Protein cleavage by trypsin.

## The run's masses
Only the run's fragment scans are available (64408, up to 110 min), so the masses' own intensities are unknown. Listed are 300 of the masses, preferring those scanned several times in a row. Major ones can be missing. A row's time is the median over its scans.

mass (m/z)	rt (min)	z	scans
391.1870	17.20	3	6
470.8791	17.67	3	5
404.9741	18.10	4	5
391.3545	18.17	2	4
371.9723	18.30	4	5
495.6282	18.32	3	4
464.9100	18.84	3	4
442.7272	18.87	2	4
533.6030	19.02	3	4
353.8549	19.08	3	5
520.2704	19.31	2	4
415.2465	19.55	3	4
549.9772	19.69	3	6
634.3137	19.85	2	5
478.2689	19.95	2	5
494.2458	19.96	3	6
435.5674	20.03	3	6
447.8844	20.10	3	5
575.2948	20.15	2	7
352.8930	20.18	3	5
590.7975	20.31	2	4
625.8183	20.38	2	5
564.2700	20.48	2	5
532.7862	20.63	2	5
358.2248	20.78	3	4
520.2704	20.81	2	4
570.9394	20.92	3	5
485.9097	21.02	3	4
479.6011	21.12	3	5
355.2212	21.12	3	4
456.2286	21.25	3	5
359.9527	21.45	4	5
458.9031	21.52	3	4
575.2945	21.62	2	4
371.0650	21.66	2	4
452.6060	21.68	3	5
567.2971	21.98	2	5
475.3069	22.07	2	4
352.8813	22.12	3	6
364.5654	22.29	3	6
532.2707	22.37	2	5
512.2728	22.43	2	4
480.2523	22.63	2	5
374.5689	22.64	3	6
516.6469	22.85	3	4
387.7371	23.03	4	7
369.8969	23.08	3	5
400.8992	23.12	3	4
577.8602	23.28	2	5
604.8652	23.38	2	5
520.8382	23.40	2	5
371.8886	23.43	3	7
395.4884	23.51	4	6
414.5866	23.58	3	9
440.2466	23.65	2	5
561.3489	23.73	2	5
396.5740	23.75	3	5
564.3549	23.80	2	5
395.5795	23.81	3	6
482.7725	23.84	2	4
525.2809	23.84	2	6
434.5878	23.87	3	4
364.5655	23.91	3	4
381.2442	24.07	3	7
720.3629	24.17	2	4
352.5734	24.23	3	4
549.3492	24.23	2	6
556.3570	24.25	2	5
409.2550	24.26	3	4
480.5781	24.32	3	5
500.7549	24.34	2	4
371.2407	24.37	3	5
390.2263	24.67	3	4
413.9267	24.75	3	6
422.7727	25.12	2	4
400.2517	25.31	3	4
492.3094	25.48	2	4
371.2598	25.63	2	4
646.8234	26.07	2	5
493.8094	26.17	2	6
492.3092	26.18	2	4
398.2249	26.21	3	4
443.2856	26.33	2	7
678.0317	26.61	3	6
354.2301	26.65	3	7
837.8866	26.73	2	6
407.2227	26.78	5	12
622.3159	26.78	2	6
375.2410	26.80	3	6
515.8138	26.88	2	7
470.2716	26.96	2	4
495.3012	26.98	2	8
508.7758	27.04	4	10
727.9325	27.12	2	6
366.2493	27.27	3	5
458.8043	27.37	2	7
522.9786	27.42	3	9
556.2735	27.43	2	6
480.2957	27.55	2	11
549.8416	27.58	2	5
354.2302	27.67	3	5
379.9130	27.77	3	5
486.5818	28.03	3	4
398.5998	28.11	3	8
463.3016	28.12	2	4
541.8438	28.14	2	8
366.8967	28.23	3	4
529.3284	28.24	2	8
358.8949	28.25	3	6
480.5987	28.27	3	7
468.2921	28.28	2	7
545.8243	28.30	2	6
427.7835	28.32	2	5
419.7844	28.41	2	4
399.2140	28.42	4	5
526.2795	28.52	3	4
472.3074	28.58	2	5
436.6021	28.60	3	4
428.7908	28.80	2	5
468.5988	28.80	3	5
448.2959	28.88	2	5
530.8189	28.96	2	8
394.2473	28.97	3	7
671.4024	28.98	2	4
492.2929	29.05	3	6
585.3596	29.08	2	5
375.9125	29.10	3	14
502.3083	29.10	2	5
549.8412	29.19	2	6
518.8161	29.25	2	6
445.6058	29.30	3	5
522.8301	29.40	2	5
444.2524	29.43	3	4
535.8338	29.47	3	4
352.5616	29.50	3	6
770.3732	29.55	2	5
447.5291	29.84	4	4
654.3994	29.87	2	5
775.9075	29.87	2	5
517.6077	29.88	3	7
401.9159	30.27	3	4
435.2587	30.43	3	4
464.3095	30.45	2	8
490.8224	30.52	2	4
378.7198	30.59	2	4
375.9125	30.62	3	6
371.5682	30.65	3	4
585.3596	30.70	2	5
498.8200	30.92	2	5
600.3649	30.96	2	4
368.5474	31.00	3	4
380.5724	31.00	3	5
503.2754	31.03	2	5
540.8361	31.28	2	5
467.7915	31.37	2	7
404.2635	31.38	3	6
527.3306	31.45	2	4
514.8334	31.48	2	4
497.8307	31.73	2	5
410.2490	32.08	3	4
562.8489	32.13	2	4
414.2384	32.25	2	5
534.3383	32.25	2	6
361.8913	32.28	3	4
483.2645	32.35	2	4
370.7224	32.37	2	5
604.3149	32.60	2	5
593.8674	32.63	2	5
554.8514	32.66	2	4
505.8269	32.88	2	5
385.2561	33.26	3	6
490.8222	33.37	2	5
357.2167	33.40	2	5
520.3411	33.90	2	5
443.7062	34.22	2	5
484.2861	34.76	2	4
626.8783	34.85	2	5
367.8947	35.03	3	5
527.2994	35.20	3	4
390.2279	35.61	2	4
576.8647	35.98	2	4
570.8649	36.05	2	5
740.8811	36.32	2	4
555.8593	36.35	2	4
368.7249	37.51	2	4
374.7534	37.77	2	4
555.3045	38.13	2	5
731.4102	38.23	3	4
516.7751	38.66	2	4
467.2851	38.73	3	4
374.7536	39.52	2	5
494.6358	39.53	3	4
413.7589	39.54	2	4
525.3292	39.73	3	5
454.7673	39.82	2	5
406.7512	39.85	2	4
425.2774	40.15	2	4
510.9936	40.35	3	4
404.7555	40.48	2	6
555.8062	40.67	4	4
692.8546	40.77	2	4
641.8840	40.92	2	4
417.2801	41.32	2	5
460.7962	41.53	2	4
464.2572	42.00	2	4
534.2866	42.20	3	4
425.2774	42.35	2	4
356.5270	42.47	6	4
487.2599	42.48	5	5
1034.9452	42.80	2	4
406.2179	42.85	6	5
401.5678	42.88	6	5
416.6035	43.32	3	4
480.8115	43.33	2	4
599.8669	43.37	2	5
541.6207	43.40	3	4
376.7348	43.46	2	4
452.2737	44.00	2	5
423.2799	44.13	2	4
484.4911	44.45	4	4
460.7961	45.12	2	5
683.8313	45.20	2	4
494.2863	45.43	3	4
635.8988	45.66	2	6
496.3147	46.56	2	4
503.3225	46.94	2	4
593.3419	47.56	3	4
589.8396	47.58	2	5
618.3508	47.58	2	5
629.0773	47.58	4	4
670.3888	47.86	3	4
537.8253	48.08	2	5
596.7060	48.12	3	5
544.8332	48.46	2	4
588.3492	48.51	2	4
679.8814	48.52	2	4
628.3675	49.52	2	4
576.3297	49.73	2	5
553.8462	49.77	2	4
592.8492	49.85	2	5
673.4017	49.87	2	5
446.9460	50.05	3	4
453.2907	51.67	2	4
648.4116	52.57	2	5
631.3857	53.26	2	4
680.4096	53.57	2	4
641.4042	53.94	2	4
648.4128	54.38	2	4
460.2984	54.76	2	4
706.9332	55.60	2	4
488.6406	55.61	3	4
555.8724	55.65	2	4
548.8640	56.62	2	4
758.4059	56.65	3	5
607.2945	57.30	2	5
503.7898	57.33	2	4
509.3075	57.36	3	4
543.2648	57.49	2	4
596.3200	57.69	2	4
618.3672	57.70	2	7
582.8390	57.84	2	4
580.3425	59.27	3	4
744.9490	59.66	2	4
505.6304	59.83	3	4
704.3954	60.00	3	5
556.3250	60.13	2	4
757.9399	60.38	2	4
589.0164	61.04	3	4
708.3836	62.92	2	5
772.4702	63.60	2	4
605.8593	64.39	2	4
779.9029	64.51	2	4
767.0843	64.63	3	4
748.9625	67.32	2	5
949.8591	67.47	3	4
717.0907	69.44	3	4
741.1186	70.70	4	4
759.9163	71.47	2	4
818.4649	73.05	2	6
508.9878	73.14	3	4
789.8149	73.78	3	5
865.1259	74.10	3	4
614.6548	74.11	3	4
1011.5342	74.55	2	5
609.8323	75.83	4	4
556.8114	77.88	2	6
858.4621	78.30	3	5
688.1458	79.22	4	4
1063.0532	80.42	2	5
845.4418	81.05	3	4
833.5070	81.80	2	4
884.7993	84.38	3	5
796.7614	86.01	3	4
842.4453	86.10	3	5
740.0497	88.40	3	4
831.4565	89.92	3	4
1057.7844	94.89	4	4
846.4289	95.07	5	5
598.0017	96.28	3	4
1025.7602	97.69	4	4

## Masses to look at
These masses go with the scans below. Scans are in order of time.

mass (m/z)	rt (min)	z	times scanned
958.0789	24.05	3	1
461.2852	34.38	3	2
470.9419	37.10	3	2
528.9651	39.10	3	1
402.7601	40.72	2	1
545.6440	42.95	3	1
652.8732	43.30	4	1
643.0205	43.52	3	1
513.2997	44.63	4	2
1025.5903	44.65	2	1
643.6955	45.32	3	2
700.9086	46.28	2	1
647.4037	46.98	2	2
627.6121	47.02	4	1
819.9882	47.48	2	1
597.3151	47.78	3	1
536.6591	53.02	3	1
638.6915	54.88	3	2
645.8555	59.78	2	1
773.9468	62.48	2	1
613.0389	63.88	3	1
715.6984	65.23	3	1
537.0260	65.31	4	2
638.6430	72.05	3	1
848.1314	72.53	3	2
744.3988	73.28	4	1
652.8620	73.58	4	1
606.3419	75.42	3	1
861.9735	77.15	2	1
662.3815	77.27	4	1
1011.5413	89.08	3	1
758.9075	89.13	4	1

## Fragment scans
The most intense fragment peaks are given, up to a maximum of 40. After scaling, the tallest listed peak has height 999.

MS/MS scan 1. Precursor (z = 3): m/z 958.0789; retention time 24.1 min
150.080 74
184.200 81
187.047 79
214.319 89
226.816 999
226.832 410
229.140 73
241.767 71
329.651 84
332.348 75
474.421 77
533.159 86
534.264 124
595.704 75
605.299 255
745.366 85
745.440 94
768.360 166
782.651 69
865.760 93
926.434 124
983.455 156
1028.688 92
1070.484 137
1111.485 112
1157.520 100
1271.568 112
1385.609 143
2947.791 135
Peptide call: [+304.2071]-DGSGSGSGSDGSSGSGGGGSSGGTYAGSQSR at M+1, probability 0.90
Peaks accounted for:
150.080 74 (?)
184.200 81 (?)
187.047 79 (?)
214.319 89 (?)
226.816 999 (?)
226.832 410 (?)
229.140 73 (?)
241.767 71 (?)
329.651 84 (?)
332.348 75 (?)
474.421 77 (?)
533.159 86 (?)
534.264 124 (y5)
595.704 75 (?)
605.299 255 (y6)
745.366 85 (?)
745.440 94 (?)
768.360 166 (y7)
782.651 69 (?)
865.760 93 (?)
926.434 124 (y9)
983.455 156 (y10)
1028.688 92 (?)
1070.484 137 (y11)
1111.485 112 (b10)
1157.520 100 (y12)
1271.568 112 (y14)
1385.609 143 (y16)
2947.791 135 (?)

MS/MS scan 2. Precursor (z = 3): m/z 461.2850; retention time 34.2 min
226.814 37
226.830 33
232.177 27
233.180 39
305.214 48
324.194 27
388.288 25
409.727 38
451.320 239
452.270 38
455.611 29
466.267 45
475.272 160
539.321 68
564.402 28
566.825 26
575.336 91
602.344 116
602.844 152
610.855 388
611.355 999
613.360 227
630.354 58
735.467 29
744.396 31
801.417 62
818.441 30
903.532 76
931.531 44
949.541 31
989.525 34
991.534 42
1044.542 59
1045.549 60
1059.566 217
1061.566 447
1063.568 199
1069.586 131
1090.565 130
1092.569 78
Peptide call: [+304.2071]-RGENGLK[+304.2071], probability 0.95
Peaks accounted for:
226.814 37 (?)
226.830 33 (?)
232.177 27 (?)
233.180 39 (?)
305.214 48 (cleaved tag)
324.194 27 (b3++)
388.288 25 (?)
409.727 38 (b5++)
451.320 239 (y1)
452.270 38 (y6-H2O++)
455.611 29 (precursor-NH3+++)
466.267 45 (b6++)
475.272 160 (?)
539.321 68 (?)
564.402 28 (y2)
566.825 26 (?)
575.336 91 (?)
602.344 116 (?)
602.844 152 (?)
610.855 388 (?)
611.355 999 (?)
613.360 227 (?)
630.354 58 (b3-NH3)
735.467 29 (y4)
744.396 31 (b4-NH3)
801.417 62 (b5-NH3)
818.441 30 (b5)
903.532 76 (y6-H2O)
931.531 44 (b6)
949.541 31 (?)
989.525 34 (?)
991.534 42 (?)
1044.542 59 (?)
1045.549 60 (?)
1059.566 217 (?)
1061.566 447 (?)
1063.568 199 (?)
1069.586 131 (?)
1090.565 130 (?)
1092.569 78 (?)

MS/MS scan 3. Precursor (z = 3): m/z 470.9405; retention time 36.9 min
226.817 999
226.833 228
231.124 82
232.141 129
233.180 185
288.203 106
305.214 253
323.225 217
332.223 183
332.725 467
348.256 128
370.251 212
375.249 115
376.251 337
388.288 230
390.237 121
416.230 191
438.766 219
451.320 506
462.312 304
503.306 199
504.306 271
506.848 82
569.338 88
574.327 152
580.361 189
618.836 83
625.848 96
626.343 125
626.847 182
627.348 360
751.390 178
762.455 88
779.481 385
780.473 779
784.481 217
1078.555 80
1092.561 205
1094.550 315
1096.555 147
Peptide call: [+304.2071]-AQPETEK[+304.2071], probability 0.95
Peaks accounted for:
226.817 999 (?)
226.833 228 (?)
231.124 82 (?)
232.141 129 (?)
233.180 185 (?)
288.203 106 (?)
305.214 253 (cleaved tag)
323.225 217 (?)
332.223 183 (?)
332.725 467 (?)
348.256 128 (a1)
370.251 212 (?)
375.249 115 (?)
376.251 337 (b1)
388.288 230 (?)
390.237 121 (?)
416.230 191 (?)
438.766 219 (?)
451.320 506 (y1)
462.312 304 (?)
503.306 199 (?)
504.306 271 (b2)
506.848 82 (?)
569.338 88 (?)
574.327 152 (?)
580.361 189 (y2)
618.836 83 (?)
625.848 96 (?)
626.343 125 (?)
626.847 182 (?)
627.348 360 (?)
751.390 178 (?)
762.455 88 (?)
779.481 385 (?)
780.473 779 (?)
784.481 217 (?)
1078.555 80 (?)
1092.561 205 (?)
1094.550 315 (?)
1096.555 147 (?)

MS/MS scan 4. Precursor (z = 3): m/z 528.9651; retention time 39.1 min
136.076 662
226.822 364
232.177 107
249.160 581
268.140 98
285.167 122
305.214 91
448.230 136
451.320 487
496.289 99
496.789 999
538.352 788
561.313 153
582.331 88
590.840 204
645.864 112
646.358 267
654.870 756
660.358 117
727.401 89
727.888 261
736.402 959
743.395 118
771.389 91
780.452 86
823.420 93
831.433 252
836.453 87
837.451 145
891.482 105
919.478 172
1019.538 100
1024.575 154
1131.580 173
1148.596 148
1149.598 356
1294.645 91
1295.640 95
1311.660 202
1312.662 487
Peptide call: IYQRPFGGQSK[+304.2071], probability 0.99
Peaks accounted for:
136.076 662 (Y immonium)
226.822 364 (?)
232.177 107 (?)
249.160 581 (a2)
268.140 98 (?)
285.167 122 (int QR)
305.214 91 (cleaved tag)
448.230 136 (int YQR)
451.320 487 (y1)
496.289 99 (?)
496.789 999 (?)
538.352 788 (y2)
561.313 153 (b4)
582.331 88 (y8-NH3++)
590.840 204 (y8++)
645.864 112 (y9-H2O++)
646.358 267 (y9-NH3++)
654.870 756 (y9++)
660.358 117 (?)
727.401 89 (y10-H2O++)
727.888 261 (y10-NH3++)
736.402 959 (y10++)
743.395 118 (?)
771.389 91 (?)
780.452 86 (y5)
823.420 93 (?)
831.433 252 (?)
836.453 87 (?)
837.451 145 (?)
891.482 105 (a8)
919.478 172 (b8)
1019.538 100 (?)
1024.575 154 (y7)
1131.580 173 (?)
1148.596 148 (?)
1149.598 356 (?)
1294.645 91 (?)
1295.640 95 (?)
1311.660 202 (?)
1312.662 487 (?)

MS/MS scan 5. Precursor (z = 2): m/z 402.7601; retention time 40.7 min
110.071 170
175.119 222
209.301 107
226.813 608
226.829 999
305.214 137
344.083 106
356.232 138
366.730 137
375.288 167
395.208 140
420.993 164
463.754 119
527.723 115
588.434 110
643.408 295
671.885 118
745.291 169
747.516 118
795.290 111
Peptide call: unassigned

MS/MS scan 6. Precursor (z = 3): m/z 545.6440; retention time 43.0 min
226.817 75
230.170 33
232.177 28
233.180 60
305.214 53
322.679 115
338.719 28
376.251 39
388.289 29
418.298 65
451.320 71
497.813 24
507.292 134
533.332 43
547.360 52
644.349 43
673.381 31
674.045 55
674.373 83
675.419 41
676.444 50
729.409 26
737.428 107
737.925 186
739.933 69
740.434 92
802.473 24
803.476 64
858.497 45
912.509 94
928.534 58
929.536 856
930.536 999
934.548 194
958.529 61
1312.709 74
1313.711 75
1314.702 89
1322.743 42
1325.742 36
Peptide call: [+304.2071]-AMHVESPQK[+304.2071], probability 0.90
Peaks accounted for:
226.817 75 (?)
230.170 33 (?)
232.177 28 (?)
233.180 60 (?)
305.214 53 (cleaved tag)
322.679 115 (b3++)
338.719 28 (y3++)
376.251 39 (b1)
388.289 29 (?)
418.298 65 (?)
451.320 71 (y1)
497.813 24 (?)
507.292 134 (b2)
533.332 43 (?)
547.360 52 (?)
644.349 43 (b3)
673.381 31 (?)
674.045 55 (?)
674.373 83 (?)
675.419 41 (?)
676.444 50 (?)
729.409 26 (?)
737.428 107 (?)
737.925 186 (?)
739.933 69 (?)
740.434 92 (?)
802.473 24 (?)
803.476 64 (?)
858.497 45 (?)
912.509 94 (?)
928.534 58 (?)
929.536 856 (?)
930.536 999 (?)
934.548 194 (?)
958.529 61 (?)
1312.709 74 (?)
1313.711 75 (?)
1314.702 89 (?)
1322.743 42 (?)
1325.742 36 (?)

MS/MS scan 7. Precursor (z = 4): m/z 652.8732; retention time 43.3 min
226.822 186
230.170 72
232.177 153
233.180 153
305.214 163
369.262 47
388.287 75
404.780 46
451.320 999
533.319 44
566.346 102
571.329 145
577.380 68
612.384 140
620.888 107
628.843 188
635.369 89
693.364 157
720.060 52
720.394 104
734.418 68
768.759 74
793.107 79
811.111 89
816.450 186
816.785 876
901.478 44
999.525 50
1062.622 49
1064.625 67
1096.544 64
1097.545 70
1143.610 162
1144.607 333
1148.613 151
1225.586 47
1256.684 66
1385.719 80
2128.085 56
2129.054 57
Peptide call: [+304.2071]-K[+304.2071]AMSDDEPK[+304.2071]QDK[+304.2071], probability 0.99
Peaks accounted for:
226.822 186 (?)
230.170 72 (?)
232.177 153 (?)
233.180 153 (?)
305.214 163 (cleaved tag)
369.262 47 (b1++)
388.287 75 (?)
404.780 46 (b2++)
451.320 999 (y1)
533.319 44 (?)
566.346 102 (y2)
571.329 145 (b5++)
577.380 68 (?)
612.384 140 (y5++)
620.888 107 (?)
628.843 188 (b6++)
635.369 89 (?)
693.364 157 (b7++)
720.060 52 (b11+++)
720.394 104 (b11+++ isotope)
734.418 68 (y7++)
768.759 74 (?)
793.107 79 (?)
811.111 89 (?)
816.450 186 (?)
816.785 876 (?)
901.478 44 (?)
999.525 50 (?)
1062.622 49 (?)
1064.625 67 (?)
1096.544 64 (?)
1097.545 70 (?)
1143.610 162 (?)
1144.607 333 (?)
1148.613 151 (?)
1225.586 47 (?)
1256.684 66 (b6)
1385.719 80 (b7)
2128.085 56 (?)
2129.054 57 (?)

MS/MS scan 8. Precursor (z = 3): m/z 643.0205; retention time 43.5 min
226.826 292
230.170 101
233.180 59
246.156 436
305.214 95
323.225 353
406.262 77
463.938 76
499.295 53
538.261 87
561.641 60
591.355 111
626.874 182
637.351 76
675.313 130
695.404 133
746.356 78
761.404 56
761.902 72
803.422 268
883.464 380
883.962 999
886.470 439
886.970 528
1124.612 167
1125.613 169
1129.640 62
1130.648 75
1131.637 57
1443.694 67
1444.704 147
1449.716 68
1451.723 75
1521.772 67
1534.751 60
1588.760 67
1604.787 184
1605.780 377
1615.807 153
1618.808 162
Peptide call: none found

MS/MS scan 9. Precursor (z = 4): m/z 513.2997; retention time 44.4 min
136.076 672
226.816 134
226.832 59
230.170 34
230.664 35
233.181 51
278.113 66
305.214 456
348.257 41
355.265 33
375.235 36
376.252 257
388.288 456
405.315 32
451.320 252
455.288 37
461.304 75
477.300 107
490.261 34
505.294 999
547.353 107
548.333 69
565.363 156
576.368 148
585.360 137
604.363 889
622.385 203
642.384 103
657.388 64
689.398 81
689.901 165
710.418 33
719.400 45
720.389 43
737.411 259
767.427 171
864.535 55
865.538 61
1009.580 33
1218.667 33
Peptide call: [+304.2071]-AEVYNK[+304.2071]DGNK[+304.2071], probability 0.99
Peaks accounted for:
136.076 672 (Y immonium)
226.816 134 (?)
226.832 59 (?)
230.170 34 (?)
230.664 35 (?)
233.181 51 (?)
278.113 66 (int YN)
305.214 456 (cleaved tag)
348.257 41 (a1)
355.265 33 (?)
375.235 36 (?)
376.252 257 (b1)
388.288 456 (?)
405.315 32 (?)
451.320 252 (y1)
455.288 37 (?)
461.304 75 (?)
477.300 107 (a2)
490.261 34 (?)
505.294 999 (b2)
547.353 107 (y2-H2O)
548.333 69 (y2-NH3)
565.363 156 (y2)
576.368 148 (a3)
585.360 137 (y5++)
604.363 889 (b3)
622.385 203 (y3)
642.384 103 (y6++)
657.388 64 (b6++)
689.398 81 (?)
689.901 165 (?)
710.418 33 (int YNK[+304.2071])
719.400 45 (y4-H2O)
720.389 43 (y4-NH3)
737.411 259 (y4)
767.427 171 (b4)
864.535 55 (?)
865.538 61 (?)
1009.580 33 (?)
1218.667 33 (?)

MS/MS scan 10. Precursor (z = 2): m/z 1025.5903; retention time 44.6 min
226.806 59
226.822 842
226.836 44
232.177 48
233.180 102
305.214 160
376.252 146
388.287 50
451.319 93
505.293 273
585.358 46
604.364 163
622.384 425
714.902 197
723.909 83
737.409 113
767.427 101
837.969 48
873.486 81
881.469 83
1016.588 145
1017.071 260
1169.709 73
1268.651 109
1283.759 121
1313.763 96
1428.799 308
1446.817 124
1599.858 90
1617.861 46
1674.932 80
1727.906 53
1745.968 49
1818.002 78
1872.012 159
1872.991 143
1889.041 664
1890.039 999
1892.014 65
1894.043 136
Same neutral mass as scan 9, in a different charge state and at about the same time. Recurring here: that scan's b1, b2, b3, b4, y1, y3, y4 and y5++.
Peptide call: [+304.2071]-AEVYNK[+304.2071]DGNK[+304.2071], probability 0.99
Peaks accounted for:
226.806 59 (?)
226.822 842 (?)
226.836 44 (?)
232.177 48 (?)
233.180 102 (?)
305.214 160 (cleaved tag)
376.252 146 (b1)
388.287 50 (?)
451.319 93 (y1)
505.293 273 (b2)
585.358 46 (y5++)
604.364 163 (b3)
622.384 425 (y3)
714.902 197 (b7++)
723.909 83 (y7++)
737.409 113 (y4)
767.427 101 (b4)
837.969 48 (y9++)
873.486 81 (?)
881.469 83 (b5)
1016.588 145 (precursor-H2O++)
1017.071 260 (precursor-NH3++)
1169.709 73 (y5)
1268.651 109 (?)
1283.759 121 (y6)
1313.763 96 (b6)
1428.799 308 (b7)
1446.817 124 (y7)
1599.858 90 (b9)
1617.861 46 (?)
1674.932 80 (y9)
1727.906 53 (?)
1745.968 49 (?)
1818.002 78 (?)
1872.012 159 (?)
1872.991 143 (?)
1889.041 664 (?)
1890.039 999 (?)
1892.014 65 (?)
1894.043 136 (?)

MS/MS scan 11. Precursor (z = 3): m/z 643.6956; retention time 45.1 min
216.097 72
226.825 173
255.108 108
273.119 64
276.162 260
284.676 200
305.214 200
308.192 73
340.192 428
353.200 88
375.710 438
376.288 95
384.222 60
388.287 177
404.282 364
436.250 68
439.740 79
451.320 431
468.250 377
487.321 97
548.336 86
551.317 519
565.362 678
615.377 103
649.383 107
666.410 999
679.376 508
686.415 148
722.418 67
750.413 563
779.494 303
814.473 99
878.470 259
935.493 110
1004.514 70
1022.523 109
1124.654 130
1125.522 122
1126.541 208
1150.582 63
Peptide call: [+304.2071]-VM[+15.9949]QAQGSQLTNK[+304.2071], probability 0.99
Peaks accounted for:
216.097 72 (int SQ)
226.825 173 (?)
255.108 108 (int QGS-H2O)
273.119 64 (int QGS)
276.162 260 (?)
284.676 200 (?)
305.214 200 (cleaved tag)
308.192 73 (?)
340.192 428 (?)
353.200 88 (?)
375.710 438 (?)
376.288 95 (a1)
384.222 60 (?)
388.287 177 (?)
404.282 364 (b1)
436.250 68 (?)
439.740 79 (?)
451.320 431 (y1)
468.250 377 (?)
487.321 97 (b2-CH4SO)
548.336 86 (y2-NH3)
551.317 519 (b2)
565.362 678 (y2)
615.377 103 (b3-CH4SO)
649.383 107 (y3-NH3)
666.410 999 (y3)
679.376 508 (b3)
686.415 148 (b4-CH4SO)
722.418 67 (a4)
750.413 563 (b4)
779.494 303 (y4)
814.473 99 (b5-CH4SO)
878.470 259 (b5)
935.493 110 (b6)
1004.514 70 (b7-H2O)
1022.523 109 (b7)
1124.654 130 (?)
1125.522 122 (?)
1126.541 208 (?)
1150.582 63 (b8)

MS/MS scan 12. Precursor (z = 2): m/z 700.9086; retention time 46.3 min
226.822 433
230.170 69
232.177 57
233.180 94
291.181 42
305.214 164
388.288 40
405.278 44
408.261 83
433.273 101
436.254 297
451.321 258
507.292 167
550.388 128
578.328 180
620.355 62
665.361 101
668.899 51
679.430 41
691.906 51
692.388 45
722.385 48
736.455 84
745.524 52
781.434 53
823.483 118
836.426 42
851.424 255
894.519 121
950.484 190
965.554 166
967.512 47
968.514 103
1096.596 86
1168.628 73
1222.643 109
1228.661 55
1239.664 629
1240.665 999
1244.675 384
Peptide call: [+304.2071]-MAASGEVK[+304.2071], probability 0.99
Peaks accounted for:
226.822 433 (?)
230.170 69 (?)
232.177 57 (?)
233.180 94 (?)
291.181 42 (?)
305.214 164 (cleaved tag)
388.288 40 (?)
405.278 44 (?)
408.261 83 (a1)
433.273 101 (?)
436.254 297 (b1)
451.321 258 (y1)
507.292 167 (b2)
550.388 128 (y2)
578.328 180 (b3)
620.355 62 (?)
665.361 101 (b4)
668.899 51 (?)
679.430 41 (y3)
691.906 51 (precursor-H2O++)
692.388 45 (precursor-NH3++)
722.385 48 (b5)
736.455 84 (y4)
745.524 52 (?)
781.434 53 (?)
823.483 118 (y5)
836.426 42 (?)
851.424 255 (b6)
894.519 121 (y6)
950.484 190 (b7)
965.554 166 (y7)
967.512 47 (?)
968.514 103 (?)
1096.596 86 (?)
1168.628 73 (?)
1222.643 109 (?)
1228.661 55 (?)
1239.664 629 (?)
1240.665 999 (?)
1244.675 384 (?)

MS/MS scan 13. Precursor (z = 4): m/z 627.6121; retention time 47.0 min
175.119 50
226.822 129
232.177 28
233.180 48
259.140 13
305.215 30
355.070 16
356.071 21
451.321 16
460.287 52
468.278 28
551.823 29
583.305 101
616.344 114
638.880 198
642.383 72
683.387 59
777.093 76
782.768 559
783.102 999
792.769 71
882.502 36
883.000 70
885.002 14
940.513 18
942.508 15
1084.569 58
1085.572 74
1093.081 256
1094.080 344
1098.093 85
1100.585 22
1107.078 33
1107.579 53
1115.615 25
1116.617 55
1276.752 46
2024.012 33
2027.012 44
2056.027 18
Peptide call: [+304.2071]-YDSK[+304.2071]EPGK[+304.2071]TELATR, probability 0.99
Peaks accounted for:
175.119 50 (y1)
226.822 129 (?)
232.177 28 (?)
233.180 48 (?)
259.140 13 (y2-NH3)
305.215 30 (cleaved tag)
355.070 16 (?)
356.071 21 (?)
451.321 16 (?)
460.287 52 (y4)
468.278 28 (b1)
551.823 29 (b4++)
583.305 101 (b2)
616.344 114 (b5++)
638.880 198 (y9++)
642.383 72 (y12+++)
683.387 59 (b10+++)
777.093 76 (?)
782.768 559 (?)
783.102 999 (?)
792.769 71 (?)
882.502 36 (?)
883.000 70 (?)
885.002 14 (?)
940.513 18 (?)
942.508 15 (?)
1084.569 58 (?)
1085.572 74 (?)
1093.081 256 (?)
1094.080 344 (?)
1098.093 85 (?)
1100.585 22 (?)
1107.078 33 (?)
1107.579 53 (?)
1115.615 25 (?)
1116.617 55 (?)
1276.752 46 (y9)
2024.012 33 (?)
2027.012 44 (?)
2056.027 18 (?)

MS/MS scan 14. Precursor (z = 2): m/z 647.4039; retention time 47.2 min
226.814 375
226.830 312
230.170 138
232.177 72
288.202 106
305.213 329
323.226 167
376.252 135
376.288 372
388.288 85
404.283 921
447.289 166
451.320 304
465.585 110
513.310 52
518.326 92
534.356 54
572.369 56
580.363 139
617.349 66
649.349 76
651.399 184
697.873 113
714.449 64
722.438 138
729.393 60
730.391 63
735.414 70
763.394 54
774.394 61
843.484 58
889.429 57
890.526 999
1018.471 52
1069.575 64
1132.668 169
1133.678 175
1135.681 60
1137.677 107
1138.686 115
Peptide call: [+304.2071]-VPAAAEK[+304.2071], probability 0.99
Peaks accounted for:
226.814 375 (?)
226.830 312 (?)
230.170 138 (?)
232.177 72 (?)
288.202 106 (?)
305.213 329 (cleaved tag)
323.226 167 (?)
376.252 135 (?)
376.288 372 (a1)
388.288 85 (?)
404.283 921 (b1)
447.289 166 (?)
451.320 304 (y1)
465.585 110 (?)
513.310 52 (?)
518.326 92 (?)
534.356 54 (?)
572.369 56 (b3)
580.363 139 (y2)
617.349 66 (?)
649.349 76 (?)
651.399 184 (y3)
697.873 113 (?)
714.449 64 (b5)
722.438 138 (y4)
729.393 60 (?)
730.391 63 (?)
735.414 70 (?)
763.394 54 (?)
774.394 61 (?)
843.484 58 (b6)
889.429 57 (?)
890.526 999 (y6)
1018.471 52 (?)
1069.575 64 (?)
1132.668 169 (?)
1133.678 175 (?)
1135.681 60 (?)
1137.677 107 (?)
1138.686 115 (?)

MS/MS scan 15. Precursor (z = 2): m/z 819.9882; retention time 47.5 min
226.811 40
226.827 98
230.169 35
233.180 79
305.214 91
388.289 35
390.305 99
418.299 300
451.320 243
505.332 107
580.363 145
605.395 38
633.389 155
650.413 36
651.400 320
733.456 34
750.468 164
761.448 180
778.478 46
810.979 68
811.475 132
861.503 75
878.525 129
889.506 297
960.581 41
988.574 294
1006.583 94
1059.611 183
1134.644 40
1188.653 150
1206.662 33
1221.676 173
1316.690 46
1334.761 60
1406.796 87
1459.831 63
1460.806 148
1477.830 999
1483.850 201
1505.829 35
Peptide call: [+304.2071]-LSQQQVAEK[+304.2071], probability 0.99
Peaks accounted for:
226.811 40 (?)
226.827 98 (?)
230.169 35 (?)
233.180 79 (?)
305.214 91 (cleaved tag)
388.289 35 (?)
390.305 99 (a1)
418.299 300 (b1)
451.320 243 (y1)
505.332 107 (b2)
580.363 145 (y2)
605.395 38 (a3)
633.389 155 (b3)
650.413 36 (?)
651.400 320 (y3)
733.456 34 (a4)
750.468 164 (y4)
761.448 180 (b4)
778.478 46 (?)
810.979 68 (precursor-H2O++)
811.475 132 (precursor-NH3++)
861.503 75 (y5-NH3)
878.525 129 (y5)
889.506 297 (b5)
960.581 41 (a6)
988.574 294 (b6)
1006.583 94 (y6)
1059.611 183 (b7)
1134.644 40 (y7)
1188.653 150 (b8)
1206.662 33 (?)
1221.676 173 (y8)
1316.690 46 (?)
1334.761 60 (?)
1406.796 87 (?)
1459.831 63 (?)
1460.806 148 (?)
1477.830 999 (?)
1483.850 201 (?)
1505.829 35 (?)

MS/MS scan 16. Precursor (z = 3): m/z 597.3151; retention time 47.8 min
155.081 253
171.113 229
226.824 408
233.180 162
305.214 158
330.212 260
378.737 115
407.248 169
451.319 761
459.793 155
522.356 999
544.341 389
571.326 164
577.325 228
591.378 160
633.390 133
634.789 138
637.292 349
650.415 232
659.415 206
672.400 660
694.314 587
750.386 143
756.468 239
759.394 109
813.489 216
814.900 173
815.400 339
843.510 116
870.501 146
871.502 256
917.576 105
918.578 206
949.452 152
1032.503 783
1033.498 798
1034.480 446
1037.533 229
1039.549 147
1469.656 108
Peptide call: [+304.2071]-GC[+57.0215]DGPWGPHAK[+304.2071], probability 0.99
Peaks accounted for:
155.081 253 (int GP)
171.113 229 (?)
226.824 408 (?)
233.180 162 (?)
305.214 158 (cleaved tag)
330.212 260 (y3++)
378.737 115 (y4++)
407.248 169 (y5++)
451.319 761 (y1)
459.793 155 (?)
522.356 999 (y2)
544.341 389 (?)
571.326 164 (?)
577.325 228 (y8++)
591.378 160 (?)
633.390 133 (?)
634.789 138 (b9++)
637.292 349 (b3)
650.415 232 (?)
659.415 206 (y3)
672.400 660 (?)
694.314 587 (b4)
750.386 143 (?)
756.468 239 (y4)
759.394 109 (?)
813.489 216 (y5)
814.900 173 (?)
815.400 339 (?)
843.510 116 (?)
870.501 146 (?)
871.502 256 (?)
917.576 105 (?)
918.578 206 (?)
949.452 152 (?)
1032.503 783 (?)
1033.498 798 (?)
1034.480 446 (?)
1037.533 229 (?)
1039.549 147 (?)
1469.656 108 (?)

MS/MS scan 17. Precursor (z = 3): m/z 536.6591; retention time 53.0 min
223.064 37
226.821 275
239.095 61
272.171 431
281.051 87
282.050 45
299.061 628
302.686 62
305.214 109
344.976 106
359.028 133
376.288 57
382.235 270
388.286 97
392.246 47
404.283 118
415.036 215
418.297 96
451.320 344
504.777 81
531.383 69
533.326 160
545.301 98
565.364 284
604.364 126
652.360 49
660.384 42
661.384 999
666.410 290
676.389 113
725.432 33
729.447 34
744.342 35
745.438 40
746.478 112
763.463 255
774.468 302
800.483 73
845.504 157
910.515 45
Peptide call: [+304.2071]-VEAGIAPTNK[+304.2071], probability 0.99
Peaks accounted for:
223.064 37 (?)
226.821 275 (?)
239.095 61 (?)
272.171 431 (?)
281.051 87 (?)
282.050 45 (?)
299.061 628 (?)
302.686 62 (?)
305.214 109 (cleaved tag)
344.976 106 (?)
359.028 133 (?)
376.288 57 (a1)
382.235 270 (y4++)
388.286 97 (?)
392.246 47 (?)
404.283 118 (b1)
415.036 215 (?)
418.297 96 (?)
451.320 344 (y1)
504.777 81 (?)
531.383 69 (?)
533.326 160 (b2)
545.301 98 (?)
565.364 284 (y2)
604.364 126 (b3)
652.360 49 (?)
660.384 42 (?)
661.384 999 (b4)
666.410 290 (y3)
676.389 113 (?)
725.432 33 (?)
729.447 34 (?)
744.342 35 (?)
745.438 40 (?)
746.478 112 (a5)
763.463 255 (y4)
774.468 302 (b5)
800.483 73 (?)
845.504 157 (b6)
910.515 45 (?)

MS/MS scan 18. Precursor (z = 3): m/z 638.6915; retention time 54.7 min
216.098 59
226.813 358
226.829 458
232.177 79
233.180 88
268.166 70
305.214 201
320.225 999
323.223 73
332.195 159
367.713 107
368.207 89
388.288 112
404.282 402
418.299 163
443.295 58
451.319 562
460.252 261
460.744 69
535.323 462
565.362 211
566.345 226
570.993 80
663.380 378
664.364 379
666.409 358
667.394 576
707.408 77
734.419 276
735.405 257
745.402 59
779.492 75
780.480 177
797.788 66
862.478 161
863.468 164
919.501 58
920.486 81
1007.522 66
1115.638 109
Peptide call: [+304.2071]-VMQAQGSQLTN[+0.9840]K[+304.2071], probability 0.80; alternatively [+304.2071]-VMQAQGSQ[+0.9840]LTNK[+304.2071], probability 0.10; alternatively [+304.2071]-VMQAQ[+0.9840]GSQLTNK[+304.2071], probability 0.05
Peaks accounted for, taking the likeliest candidate:
216.098 59 (?)
226.813 358 (?)
226.829 458 (?)
232.177 79 (?)
233.180 88 (?)
268.166 70 (?)
305.214 201 (cleaved tag)
320.225 999 (?)
323.223 73 (?)
332.195 159 (?)
367.713 107 (?)
368.207 89 (?)
388.288 112 (?)
404.282 402 (b1)
418.299 163 (?)
443.295 58 (?)
451.319 562 (y1)
460.252 261 (?)
460.744 69 (?)
535.323 462 (b2)
565.362 211 (?)
566.345 226 (y2)
570.993 80 (?)
663.380 378 (b3)
664.364 379 (?)
666.409 358 (?)
667.394 576 (y3)
707.408 77 (?)
734.419 276 (b4)
735.405 257 (?)
745.402 59 (?)
779.492 75 (?)
780.480 177 (y4)
797.788 66 (?)
862.478 161 (b5)
863.468 164 (?)
919.501 58 (b6)
920.486 81 (?)
1007.522 66 (?)
1115.638 109 (?)

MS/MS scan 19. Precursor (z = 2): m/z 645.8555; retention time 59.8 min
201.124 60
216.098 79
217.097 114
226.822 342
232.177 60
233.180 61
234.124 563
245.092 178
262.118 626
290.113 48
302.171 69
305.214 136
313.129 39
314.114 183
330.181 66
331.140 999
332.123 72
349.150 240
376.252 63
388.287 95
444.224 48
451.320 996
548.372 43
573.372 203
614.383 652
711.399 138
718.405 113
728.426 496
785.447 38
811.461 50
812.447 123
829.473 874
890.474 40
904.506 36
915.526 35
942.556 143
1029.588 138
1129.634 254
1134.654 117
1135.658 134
Peptide call: NFSITNYK[+304.2071], probability 0.99
Peaks accounted for:
201.124 60 (int SI)
216.098 79 (int TN)
217.097 114 (?)
226.822 342 (?)
232.177 60 (?)
233.180 61 (?)
234.124 563 (a2)
245.092 178 (b2-NH3)
262.118 626 (b2)
290.113 48 (?)
302.171 69 (int SIT)
305.214 136 (cleaved tag)
313.129 39 (?)
314.114 183 (?)
330.181 66 (?)
331.140 999 (b3-H2O)
332.123 72 (b3-NH3)
349.150 240 (b3)
376.252 63 (?)
388.287 95 (?)
444.224 48 (b4-H2O)
451.320 996 (y1)
548.372 43 (?)
573.372 203 (?)
614.383 652 (y2)
711.399 138 (y3-NH3)
718.405 113 (?)
728.426 496 (y3)
785.447 38 (?)
811.461 50 (y4-H2O)
812.447 123 (y4-NH3)
829.473 874 (y4)
890.474 40 (?)
904.506 36 (?)
915.526 35 (?)
942.556 143 (y5)
1029.588 138 (y6)
1129.634 254 (?)
1134.654 117 (?)
1135.658 134 (?)

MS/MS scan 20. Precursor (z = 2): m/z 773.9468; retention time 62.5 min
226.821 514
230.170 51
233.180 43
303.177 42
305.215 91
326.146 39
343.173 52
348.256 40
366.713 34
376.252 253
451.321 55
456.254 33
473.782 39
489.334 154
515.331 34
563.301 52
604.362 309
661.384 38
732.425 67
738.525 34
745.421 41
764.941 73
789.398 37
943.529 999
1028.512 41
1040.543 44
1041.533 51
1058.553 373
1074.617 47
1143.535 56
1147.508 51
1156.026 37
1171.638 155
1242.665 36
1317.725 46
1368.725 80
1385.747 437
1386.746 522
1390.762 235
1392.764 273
Peptide call: [+304.2071]-AIN[+0.9840]GALTAGLGQR, probability 0.99
Peaks accounted for:
226.821 514 (?)
230.170 51 (?)
233.180 43 (?)
303.177 42 (y2)
305.215 91 (cleaved tag)
326.146 39 (?)
343.173 52 (y3-NH3)
348.256 40 (a1)
366.713 34 (?)
376.252 253 (b1)
451.321 55 (?)
456.254 33 (y4-NH3)
473.782 39 (?)
489.334 154 (b2)
515.331 34 (?)
563.301 52 (?)
604.362 309 (b3)
661.384 38 (b4)
732.425 67 (b5)
738.525 34 (?)
745.421 41 (?)
764.941 73 (precursor-H2O++)
789.398 37 (?)
943.529 999 (y10)
1028.512 41 (?)
1040.543 44 (y11-H2O)
1041.533 51 (y11-NH3)
1058.553 373 (y11)
1074.617 47 (b9)
1143.535 56 (?)
1147.508 51 (?)
1156.026 37 (?)
1171.638 155 (y12)
1242.665 36 (?)
1317.725 46 (?)
1368.725 80 (?)
1385.747 437 (?)
1386.746 522 (?)
1390.762 235 (?)
1392.764 273 (?)

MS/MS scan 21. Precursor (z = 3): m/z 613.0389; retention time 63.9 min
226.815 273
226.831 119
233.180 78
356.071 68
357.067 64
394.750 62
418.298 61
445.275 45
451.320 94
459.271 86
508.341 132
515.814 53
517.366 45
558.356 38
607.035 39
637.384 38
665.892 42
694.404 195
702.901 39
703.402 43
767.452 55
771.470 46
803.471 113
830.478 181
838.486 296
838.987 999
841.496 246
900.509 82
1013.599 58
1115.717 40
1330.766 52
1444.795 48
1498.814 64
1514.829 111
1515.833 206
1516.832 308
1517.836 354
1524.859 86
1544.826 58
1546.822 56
Peptide call: [+304.2071]-IVRDELLGEGK[+304.2071], probability 0.99
Peaks accounted for:
226.815 273 (?)
226.831 119 (?)
233.180 78 (?)
356.071 68 (?)
357.067 64 (?)
394.750 62 (b4++)
418.298 61 (b1)
445.275 45 (?)
451.320 94 (y1)
459.271 86 (b5++)
508.341 132 (y2)
515.814 53 (b6++)
517.366 45 (b2)
558.356 38 (?)
607.035 39 (precursor-H2O+++)
637.384 38 (y3)
665.892 42 (?)
694.404 195 (y4)
702.901 39 (?)
703.402 43 (?)
767.452 55 (?)
771.470 46 (b4-NH3)
803.471 113 (?)
830.478 181 (?)
838.486 296 (?)
838.987 999 (?)
841.496 246 (?)
900.509 82 (b5-NH3)
1013.599 58 (b6-NH3)
1115.717 40 (?)
1330.766 52 (?)
1444.795 48 (?)
1498.814 64 (?)
1514.829 111 (?)
1515.833 206 (?)
1516.832 308 (?)
1517.836 354 (?)
1524.859 86 (?)
1544.826 58 (?)
1546.822 56 (?)

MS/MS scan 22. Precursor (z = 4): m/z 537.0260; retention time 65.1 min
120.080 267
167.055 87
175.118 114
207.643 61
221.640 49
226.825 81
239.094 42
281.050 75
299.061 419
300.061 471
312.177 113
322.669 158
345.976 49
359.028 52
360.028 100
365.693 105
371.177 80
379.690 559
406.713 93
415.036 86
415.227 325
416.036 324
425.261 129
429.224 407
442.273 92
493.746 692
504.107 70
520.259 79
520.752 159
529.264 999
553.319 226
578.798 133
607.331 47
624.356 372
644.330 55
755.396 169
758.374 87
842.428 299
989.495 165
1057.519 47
Peptide call: [+304.2071]-HSDNVEAVFSMAQIHR, probability 0.99
Peaks accounted for:
120.080 267 (F immonium)
167.055 87 (?)
175.118 114 (y1)
207.643 61 (?)
221.640 49 (b1++)
226.825 81 (?)
239.094 42 (?)
281.050 75 (?)
299.061 419 (?)
300.061 471 (?)
312.177 113 (y2)
322.669 158 (b3++)
345.976 49 (?)
359.028 52 (?)
360.028 100 (?)
365.693 105 (?)
371.177 80 (b4-NH3++)
379.690 559 (b4++)
406.713 93 (?)
415.036 86 (?)
415.227 325 (?)
416.036 324 (?)
425.261 129 (y3)
429.224 407 (b5++)
442.273 92 (b1)
493.746 692 (b6++)
504.107 70 (?)
520.259 79 (b7-H2O++)
520.752 159 (b7-NH3++)
529.264 999 (b7++)
553.319 226 (y4)
578.798 133 (b8++)
607.331 47 (y5-NH3)
624.356 372 (y5)
644.330 55 (b3)
755.396 169 (y6)
758.374 87 (b4)
842.428 299 (y7)
989.495 165 (y8)
1057.519 47 (b7)

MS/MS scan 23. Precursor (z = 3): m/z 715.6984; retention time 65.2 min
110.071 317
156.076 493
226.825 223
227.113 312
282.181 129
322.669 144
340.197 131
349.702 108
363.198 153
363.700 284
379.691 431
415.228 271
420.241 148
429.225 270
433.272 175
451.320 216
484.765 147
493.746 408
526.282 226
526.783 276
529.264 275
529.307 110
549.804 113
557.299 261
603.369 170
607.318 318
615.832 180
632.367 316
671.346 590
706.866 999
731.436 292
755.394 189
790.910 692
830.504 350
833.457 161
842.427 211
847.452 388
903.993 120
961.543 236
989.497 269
The same neutral mass as scan 22, in a different charge state and at about the same time. Recurring here: scan 22's b3++, b4++, b5++, b6++, b7++, y6, y7 and y8.
Peptide call: [+304.2071]-HSDNVEAVFSMAQIHR, probability 0.99
Peaks accounted for:
110.071 317 (H immonium)
156.076 493 (?)
226.825 223 (?)
227.113 312 (?)
282.181 129 (?)
322.669 144 (b3++)
340.197 131 (?)
349.702 108 (?)
363.198 153 (?)
363.700 284 (?)
379.691 431 (b4++)
415.228 271 (?)
420.241 148 (?)
429.225 270 (b5++)
433.272 175 (?)
451.320 216 (?)
484.765 147 (?)
493.746 408 (b6++)
526.282 226 (?)
526.783 276 (?)
529.264 275 (b7++)
529.307 110 (b2)
549.804 113 (?)
557.299 261 (?)
603.369 170 (?)
607.318 318 (?)
615.832 180 (?)
632.367 316 (?)
671.346 590 (?)
706.866 999 (?)
731.436 292 (?)
755.394 189 (y6)
790.910 692 (?)
830.504 350 (?)
833.457 161 (?)
842.427 211 (y7)
847.452 388 (?)
903.993 120 (?)
961.543 236 (?)
989.497 269 (y8)

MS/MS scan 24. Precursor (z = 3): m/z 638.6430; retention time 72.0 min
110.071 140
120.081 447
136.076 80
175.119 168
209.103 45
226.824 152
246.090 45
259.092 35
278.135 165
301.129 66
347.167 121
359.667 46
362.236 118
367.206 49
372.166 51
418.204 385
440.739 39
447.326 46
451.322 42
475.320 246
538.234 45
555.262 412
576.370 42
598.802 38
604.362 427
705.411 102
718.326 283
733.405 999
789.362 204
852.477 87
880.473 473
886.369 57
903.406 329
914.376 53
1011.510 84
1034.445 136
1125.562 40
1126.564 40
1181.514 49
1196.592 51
Peptide call: [+304.2071]-GLEEFMNAYHAGDR, probability 0.99
Peaks accounted for:
110.071 140 (H immonium)
120.081 447 (F immonium)
136.076 80 (Y immonium)
175.119 168 (y1)
209.103 45 (int HA)
226.824 152 (?)
246.090 45 (int MN)
259.092 35 (int EE)
278.135 165 (y5++)
301.129 66 (int YH)
347.167 121 (y3)
359.667 46 (y6++)
362.236 118 (b1)
367.206 49 (?)
372.166 51 (int AYH)
418.204 385 (y4)
440.739 39 (?)
447.326 46 (a2)
451.322 42 (?)
475.320 246 (b2)
538.234 45 (y5-NH3)
555.262 412 (y5)
576.370 42 (a3)
598.802 38 (?)
604.362 427 (b3)
705.411 102 (a4)
718.326 283 (y6)
733.405 999 (b4)
789.362 204 (y7)
852.477 87 (a5)
880.473 473 (b5)
886.369 57 (?)
903.406 329 (y8)
914.376 53 (?)
1011.510 84 (b6)
1034.445 136 (y9)
1125.562 40 (b7)
1126.564 40 (b7 isotope)
1181.514 49 (y10)
1196.592 51 (b8)

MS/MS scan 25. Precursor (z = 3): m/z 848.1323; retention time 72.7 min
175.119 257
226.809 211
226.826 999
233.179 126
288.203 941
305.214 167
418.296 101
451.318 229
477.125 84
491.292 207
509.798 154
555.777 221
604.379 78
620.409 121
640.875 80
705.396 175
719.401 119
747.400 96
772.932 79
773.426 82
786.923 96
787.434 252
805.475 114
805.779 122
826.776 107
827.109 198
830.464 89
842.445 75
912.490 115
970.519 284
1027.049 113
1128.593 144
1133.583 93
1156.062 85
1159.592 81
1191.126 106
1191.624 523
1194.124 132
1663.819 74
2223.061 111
Peptide call: [+304.2071]-WIDK[+304.2071]EEYPQSAAIDLR, probability 0.99
Peaks accounted for:
175.119 257 (y1)
226.809 211 (?)
226.826 999 (?)
233.179 126 (?)
288.203 941 (y2)
305.214 167 (cleaved tag)
418.296 101 (?)
451.318 229 (?)
477.125 84 (?)
491.292 207 (b1)
509.798 154 (?)
555.777 221 (?)
604.379 78 (b2)
620.409 121 (?)
640.875 80 (b5++)
705.396 175 (b6++)
719.401 119 (b3)
747.400 96 (?)
772.932 79 (?)
773.426 82 (?)
786.923 96 (b7++)
787.434 252 (?)
805.475 114 (?)
805.779 122 (?)
826.776 107 (?)
827.109 198 (?)
830.464 89 (?)
842.445 75 (precursor-NH3+++)
912.490 115 (y13++)
970.519 284 (y9)
1027.049 113 (?)
1128.593 144 (?)
1133.583 93 (y10)
1156.062 85 (?)
1159.592 81 (?)
1191.126 106 (?)
1191.624 523 (?)
1194.124 132 (?)
1663.819 74 (?)
2223.061 111 (?)

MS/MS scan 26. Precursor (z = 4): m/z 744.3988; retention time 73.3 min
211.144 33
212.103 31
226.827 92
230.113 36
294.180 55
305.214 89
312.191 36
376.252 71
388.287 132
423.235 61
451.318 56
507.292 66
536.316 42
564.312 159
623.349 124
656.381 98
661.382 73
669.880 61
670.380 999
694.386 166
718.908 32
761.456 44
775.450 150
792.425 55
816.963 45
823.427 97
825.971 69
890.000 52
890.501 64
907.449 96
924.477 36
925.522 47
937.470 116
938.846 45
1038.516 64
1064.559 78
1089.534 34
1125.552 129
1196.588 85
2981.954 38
Peptide call: [+304.2071]-AMGLDDK[+304.2071]PITQASTNEASIFTR, probability 0.99
Peaks accounted for:
211.144 33 (int PI)
212.103 31 (int TQ-H2O)
226.827 92 (?)
230.113 36 (int TQ)
294.180 55 (int PIT-H2O)
305.214 89 (cleaved tag)
312.191 36 (int PIT)
376.252 71 (b1)
388.287 132 (?)
423.235 61 (y3)
451.318 56 (?)
507.292 66 (b2)
536.316 42 (y4)
564.312 159 (b3)
623.349 124 (y5)
656.381 98 (?)
661.382 73 (?)
669.880 61 (?)
670.380 999 (b7++)
694.386 166 (y6)
718.908 32 (b8++)
761.456 44 (?)
775.450 150 (b9++)
792.425 55 (b5)
816.963 45 (b10-H2O++)
823.427 97 (y7)
825.971 69 (b10++)
890.000 52 (b11++)
890.501 64 (b11++ isotope)
907.449 96 (b6)
924.477 36 (?)
925.522 47 (b12++)
937.470 116 (y8)
938.846 45 (?)
1038.516 64 (y9)
1064.559 78 (?)
1089.534 34 (?)
1125.552 129 (y10)
1196.588 85 (y11)
2981.954 38 (?)

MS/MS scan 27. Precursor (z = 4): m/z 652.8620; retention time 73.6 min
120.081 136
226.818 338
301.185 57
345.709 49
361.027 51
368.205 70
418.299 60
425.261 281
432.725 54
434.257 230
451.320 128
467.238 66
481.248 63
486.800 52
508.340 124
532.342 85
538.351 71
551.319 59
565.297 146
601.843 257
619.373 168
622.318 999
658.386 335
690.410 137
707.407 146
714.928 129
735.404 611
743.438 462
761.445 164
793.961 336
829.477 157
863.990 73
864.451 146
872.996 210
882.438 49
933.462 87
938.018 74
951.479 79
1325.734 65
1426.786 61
Peptide call: [+304.2071]-EMGLESATGILTEK[+304.2071]DHLR, probability 0.99
Peaks accounted for:
120.081 136 (?)
226.818 338 (?)
301.185 57 (?)
345.709 49 (?)
361.027 51 (?)
368.205 70 (?)
418.299 60 (?)
425.261 281 (y3)
432.725 54 (?)
434.257 230 (b1)
451.320 128 (?)
467.238 66 (?)
481.248 63 (?)
486.800 52 (y5++)
508.340 124 (?)
532.342 85 (?)
538.351 71 (?)
551.319 59 (y6++)
565.297 146 (b2)
601.843 257 (y7++)
619.373 168 (?)
622.318 999 (b3)
658.386 335 (y8++)
690.410 137 (?)
707.407 146 (a4)
714.928 129 (y9++)
735.404 611 (b4)
743.438 462 (y10++)
761.445 164 (?)
793.961 336 (y11++)
829.477 157 (y12++)
863.990 73 (y13-H2O++)
864.451 146 (b5)
872.996 210 (y13++)
882.438 49 (?)
933.462 87 (b6-H2O)
938.018 74 (?)
951.479 79 (b6)
1325.734 65 (?)
1426.786 61 (?)

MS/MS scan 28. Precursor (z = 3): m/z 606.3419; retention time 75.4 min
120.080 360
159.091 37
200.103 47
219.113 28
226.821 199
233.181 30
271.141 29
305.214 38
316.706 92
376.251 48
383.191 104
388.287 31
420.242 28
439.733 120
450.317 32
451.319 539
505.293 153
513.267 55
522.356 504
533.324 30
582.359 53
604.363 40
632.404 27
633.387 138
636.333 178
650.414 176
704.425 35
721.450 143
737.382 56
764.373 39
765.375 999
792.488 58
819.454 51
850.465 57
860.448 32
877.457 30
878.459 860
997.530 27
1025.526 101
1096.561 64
Peptide call: [+304.2071]-AEMELFAAQAK[+304.2071], probability 0.99
Peaks accounted for:
120.080 360 (F immonium)
159.091 37 (?)
200.103 47 (int AQ)
219.113 28 (int FA)
226.821 199 (?)
233.181 30 (?)
271.141 29 (int AAQ)
305.214 38 (cleaved tag)
316.706 92 (?)
376.251 48 (b1)
383.191 104 (?)
388.287 31 (?)
420.242 28 (?)
439.733 120 (?)
450.317 32 (?)
451.319 539 (y1)
505.293 153 (b2)
513.267 55 (?)
522.356 504 (y2)
533.324 30 (?)
582.359 53 (?)
604.363 40 (?)
632.404 27 (y3-H2O)
633.387 138 (y3-NH3)
636.333 178 (b3)
650.414 176 (y3)
704.425 35 (y4-NH3)
721.450 143 (y4)
737.382 56 (a4)
764.373 39 (?)
765.375 999 (b4)
792.488 58 (y5)
819.454 51 (?)
850.465 57 (a5)
860.448 32 (b5-H2O)
877.457 30 (?)
878.459 860 (b5)
997.530 27 (a6)
1025.526 101 (b6)
1096.561 64 (b7)

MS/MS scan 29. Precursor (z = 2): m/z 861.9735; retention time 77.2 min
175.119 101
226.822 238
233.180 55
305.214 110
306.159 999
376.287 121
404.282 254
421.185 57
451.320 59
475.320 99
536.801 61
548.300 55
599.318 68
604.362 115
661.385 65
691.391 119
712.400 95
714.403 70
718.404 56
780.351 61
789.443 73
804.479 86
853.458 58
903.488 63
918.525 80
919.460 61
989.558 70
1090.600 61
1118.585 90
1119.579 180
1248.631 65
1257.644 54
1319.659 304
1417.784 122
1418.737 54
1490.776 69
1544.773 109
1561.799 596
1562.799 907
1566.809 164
Peptide call: [+304.2071]-VAESLNATLVDMR, probability 0.99
Peaks accounted for:
175.119 101 (y1)
226.822 238 (?)
233.180 55 (?)
305.214 110 (cleaved tag)
306.159 999 (y2)
376.287 121 (a1)
404.282 254 (b1)
421.185 57 (y3)
451.320 59 (?)
475.320 99 (b2)
536.801 61 (?)
548.300 55 (?)
599.318 68 (?)
604.362 115 (b3)
661.385 65 (?)
691.391 119 (b4)
712.400 95 (?)
714.403 70 (?)
718.404 56 (?)
780.351 61 (?)
789.443 73 (?)
804.479 86 (b5)
853.458 58 (precursor-NH3++)
903.488 63 (?)
918.525 80 (b6)
919.460 61 (y8)
989.558 70 (b7)
1090.600 61 (b8)
1118.585 90 (?)
1119.579 180 (y10)
1248.631 65 (y11)
1257.644 54 (?)
1319.659 304 (y12)
1417.784 122 (b11)
1418.737 54 (?)
1490.776 69 (?)
1544.773 109 (?)
1561.799 596 (?)
1562.799 907 (?)
1566.809 164 (?)

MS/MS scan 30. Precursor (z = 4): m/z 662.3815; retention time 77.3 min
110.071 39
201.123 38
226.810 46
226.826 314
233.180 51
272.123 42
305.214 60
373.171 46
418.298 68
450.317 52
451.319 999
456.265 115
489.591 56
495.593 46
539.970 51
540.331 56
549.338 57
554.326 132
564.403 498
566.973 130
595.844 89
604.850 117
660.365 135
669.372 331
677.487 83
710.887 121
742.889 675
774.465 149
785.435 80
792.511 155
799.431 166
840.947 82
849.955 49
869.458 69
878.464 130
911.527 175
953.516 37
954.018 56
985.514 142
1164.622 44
Peptide call: [+304.2071]-IQVEHPVTEM[+15.9949]ITGVDLIK[+304.2071], probability 0.99
Peaks accounted for:
110.071 39 (H immonium)
201.123 38 (int VT)
226.810 46 (?)
226.826 314 (?)
233.180 51 (?)
272.123 42 (int GVD)
305.214 60 (cleaved tag)
373.171 46 (int TGVD)
418.298 68 (b1)
450.317 52 (?)
451.319 999 (y1)
456.265 115 (b5++)
489.591 56 (?)
495.593 46 (?)
539.970 51 (?)
540.331 56 (?)
549.338 57 (?)
554.326 132 (b7++)
564.403 498 (y2)
566.973 130 (?)
595.844 89 (b8-H2O++)
604.850 117 (b8++)
660.365 135 (b9-H2O++)
669.372 331 (b9++)
677.487 83 (y3)
710.887 121 (?)
742.889 675 (b10++)
774.465 149 (b4)
785.435 80 (?)
792.511 155 (y4)
799.431 166 (b11++)
840.947 82 (b12-H2O++)
849.955 49 (b12++)
869.458 69 (b13-H2O++)
878.464 130 (b13++)
911.527 175 (b5)
953.516 37 (?)
954.018 56 (?)
985.514 142 (b15++)
1164.622 44 (?)

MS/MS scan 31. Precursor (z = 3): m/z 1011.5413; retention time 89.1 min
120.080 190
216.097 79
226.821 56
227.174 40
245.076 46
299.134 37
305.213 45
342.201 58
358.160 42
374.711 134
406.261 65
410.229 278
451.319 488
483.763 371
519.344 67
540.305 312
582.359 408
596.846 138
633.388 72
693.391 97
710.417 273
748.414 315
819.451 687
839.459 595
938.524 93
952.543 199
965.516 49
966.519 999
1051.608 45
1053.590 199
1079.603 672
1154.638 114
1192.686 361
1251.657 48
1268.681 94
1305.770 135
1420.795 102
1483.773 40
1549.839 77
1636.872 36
Peptide call: [+304.2071]-TLNDAFIILDESQNTTIEQMK[+304.2071], probability 0.99
Peaks accounted for:
120.080 190 (F immonium)
216.097 79 (int SQ)
226.821 56 (?)
227.174 40 (int II)
245.076 46 (int DE)
299.134 37 (?)
305.213 45 (cleaved tag)
342.201 58 (int ILD)
358.160 42 (int LDE)
374.711 134 (?)
406.261 65 (b1)
410.229 278 (?)
451.319 488 (y1)
483.763 371 (?)
519.344 67 (b2)
540.305 312 (?)
582.359 408 (y2)
596.846 138 (?)
633.388 72 (b3)
693.391 97 (y3-NH3)
710.417 273 (y3)
748.414 315 (b4)
819.451 687 (b5)
839.459 595 (y4)
938.524 93 (a6)
952.543 199 (y5)
965.516 49 (?)
966.519 999 (b6)
1051.608 45 (a7)
1053.590 199 (y6)
1079.603 672 (b7)
1154.638 114 (y7)
1192.686 361 (b8)
1251.657 48 (y8-NH3)
1268.681 94 (y8)
1305.770 135 (b9)
1420.795 102 (b10)
1483.773 40 (y10)
1549.839 77 (b11)
1636.872 36 (b12)

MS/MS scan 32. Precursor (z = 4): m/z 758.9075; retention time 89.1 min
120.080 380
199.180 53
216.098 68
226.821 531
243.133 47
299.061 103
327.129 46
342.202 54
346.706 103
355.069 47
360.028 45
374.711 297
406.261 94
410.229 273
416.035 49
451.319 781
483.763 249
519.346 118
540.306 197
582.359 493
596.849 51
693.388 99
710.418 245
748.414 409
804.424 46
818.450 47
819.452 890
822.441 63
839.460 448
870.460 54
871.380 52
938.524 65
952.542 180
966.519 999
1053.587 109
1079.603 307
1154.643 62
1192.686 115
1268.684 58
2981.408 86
Same neutral mass as scan 31, in a different charge state and at about the same time. Shared peaks include that scan's y1, y2, y3, y4, y5, y6, y7 and y8.
Peptide call: [+304.2071]-TLNDAFIILDESQNTTIEQMK[+304.2071], probability 0.99
Peaks accounted for:
120.080 380 (F immonium)
199.180 53 (?)
216.098 68 (int SQ)
226.821 531 (?)
243.133 47 (int IE)
299.061 103 (?)
327.129 46 (?)
342.202 54 (int ILD)
346.706 103 (?)
355.069 47 (?)
360.028 45 (?)
374.711 297 (?)
406.261 94 (b1)
410.229 273 (?)
416.035 49 (?)
451.319 781 (y1)
483.763 249 (?)
519.346 118 (b2)
540.306 197 (?)
582.359 493 (y2)
596.849 51 (?)
693.388 99 (y3-NH3)
710.418 245 (y3)
748.414 409 (b4)
804.424 46 (?)
818.450 47 (?)
819.452 890 (b5)
822.441 63 (y4-NH3)
839.460 448 (y4)
870.460 54 (?)
871.380 52 (?)
938.524 65 (a6)
952.542 180 (y5)
966.519 999 (b6)
1053.587 109 (y6)
1079.603 307 (b7)
1154.643 62 (y7)
1192.686 115 (b8)
1268.684 58 (y8)
2981.408 86 (?)

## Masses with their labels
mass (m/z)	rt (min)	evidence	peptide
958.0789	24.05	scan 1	[+304.2071]-DGSGSGSGSDGSSGSGGGGSSGGTYAGSQSR at M+1
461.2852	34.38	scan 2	[+304.2071]-RGENGLK[+304.2071]
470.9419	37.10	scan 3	[+304.2071]-AQPETEK[+304.2071]
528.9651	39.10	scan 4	IYQRPFGGQSK[+304.2071]
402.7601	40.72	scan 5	unlabelled
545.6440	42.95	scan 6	[+304.2071]-AMHVESPQK[+304.2071]
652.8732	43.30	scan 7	[+304.2071]-K[+304.2071]AMSDDEPK[+304.2071]QDK[+304.2071]
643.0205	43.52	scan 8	unlabelled
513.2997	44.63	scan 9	[+304.2071]-AEVYNK[+304.2071]DGNK[+304.2071]
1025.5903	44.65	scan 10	[+304.2071]-AEVYNK[+304.2071]DGNK[+304.2071]
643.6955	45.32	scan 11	[+304.2071]-VM[+15.9949]QAQGSQLTNK[+304.2071]
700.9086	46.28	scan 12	[+304.2071]-MAASGEVK[+304.2071]
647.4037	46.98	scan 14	[+304.2071]-VPAAAEK[+304.2071]
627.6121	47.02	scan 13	[+304.2071]-YDSK[+304.2071]EPGK[+304.2071]TELATR
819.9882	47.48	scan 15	[+304.2071]-LSQQQVAEK[+304.2071]
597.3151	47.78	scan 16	[+304.2071]-GC[+57.0215]DGPWGPHAK[+304.2071]
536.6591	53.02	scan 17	[+304.2071]-VEAGIAPTNK[+304.2071]
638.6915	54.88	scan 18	[+304.2071]-VMQAQGSQLTN[+0.9840]K[+304.2071] (site uncertain)
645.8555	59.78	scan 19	NFSITNYK[+304.2071]
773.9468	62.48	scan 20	[+304.2071]-AIN[+0.9840]GALTAGLGQR
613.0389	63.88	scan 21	[+304.2071]-IVRDELLGEGK[+304.2071]
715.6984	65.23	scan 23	[+304.2071]-HSDNVEAVFSMAQIHR
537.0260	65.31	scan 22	[+304.2071]-HSDNVEAVFSMAQIHR
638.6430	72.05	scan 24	[+304.2071]-GLEEFMNAYHAGDR
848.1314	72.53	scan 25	[+304.2071]-WIDK[+304.2071]EEYPQSAAIDLR
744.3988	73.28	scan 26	[+304.2071]-AMGLDDK[+304.2071]PITQASTNEASIFTR
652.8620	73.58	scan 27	[+304.2071]-EMGLESATGILTEK[+304.2071]DHLR
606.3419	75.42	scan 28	[+304.2071]-AEMELFAAQAK[+304.2071]
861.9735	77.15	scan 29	[+304.2071]-VAESLNATLVDMR
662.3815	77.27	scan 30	[+304.2071]-IQVEHPVTEM[+15.9949]ITGVDLIK[+304.2071]
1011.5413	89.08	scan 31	[+304.2071]-TLNDAFIILDESQNTTIEQMK[+304.2071]
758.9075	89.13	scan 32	[+304.2071]-TLNDAFIILDESQNTTIEQMK[+304.2071]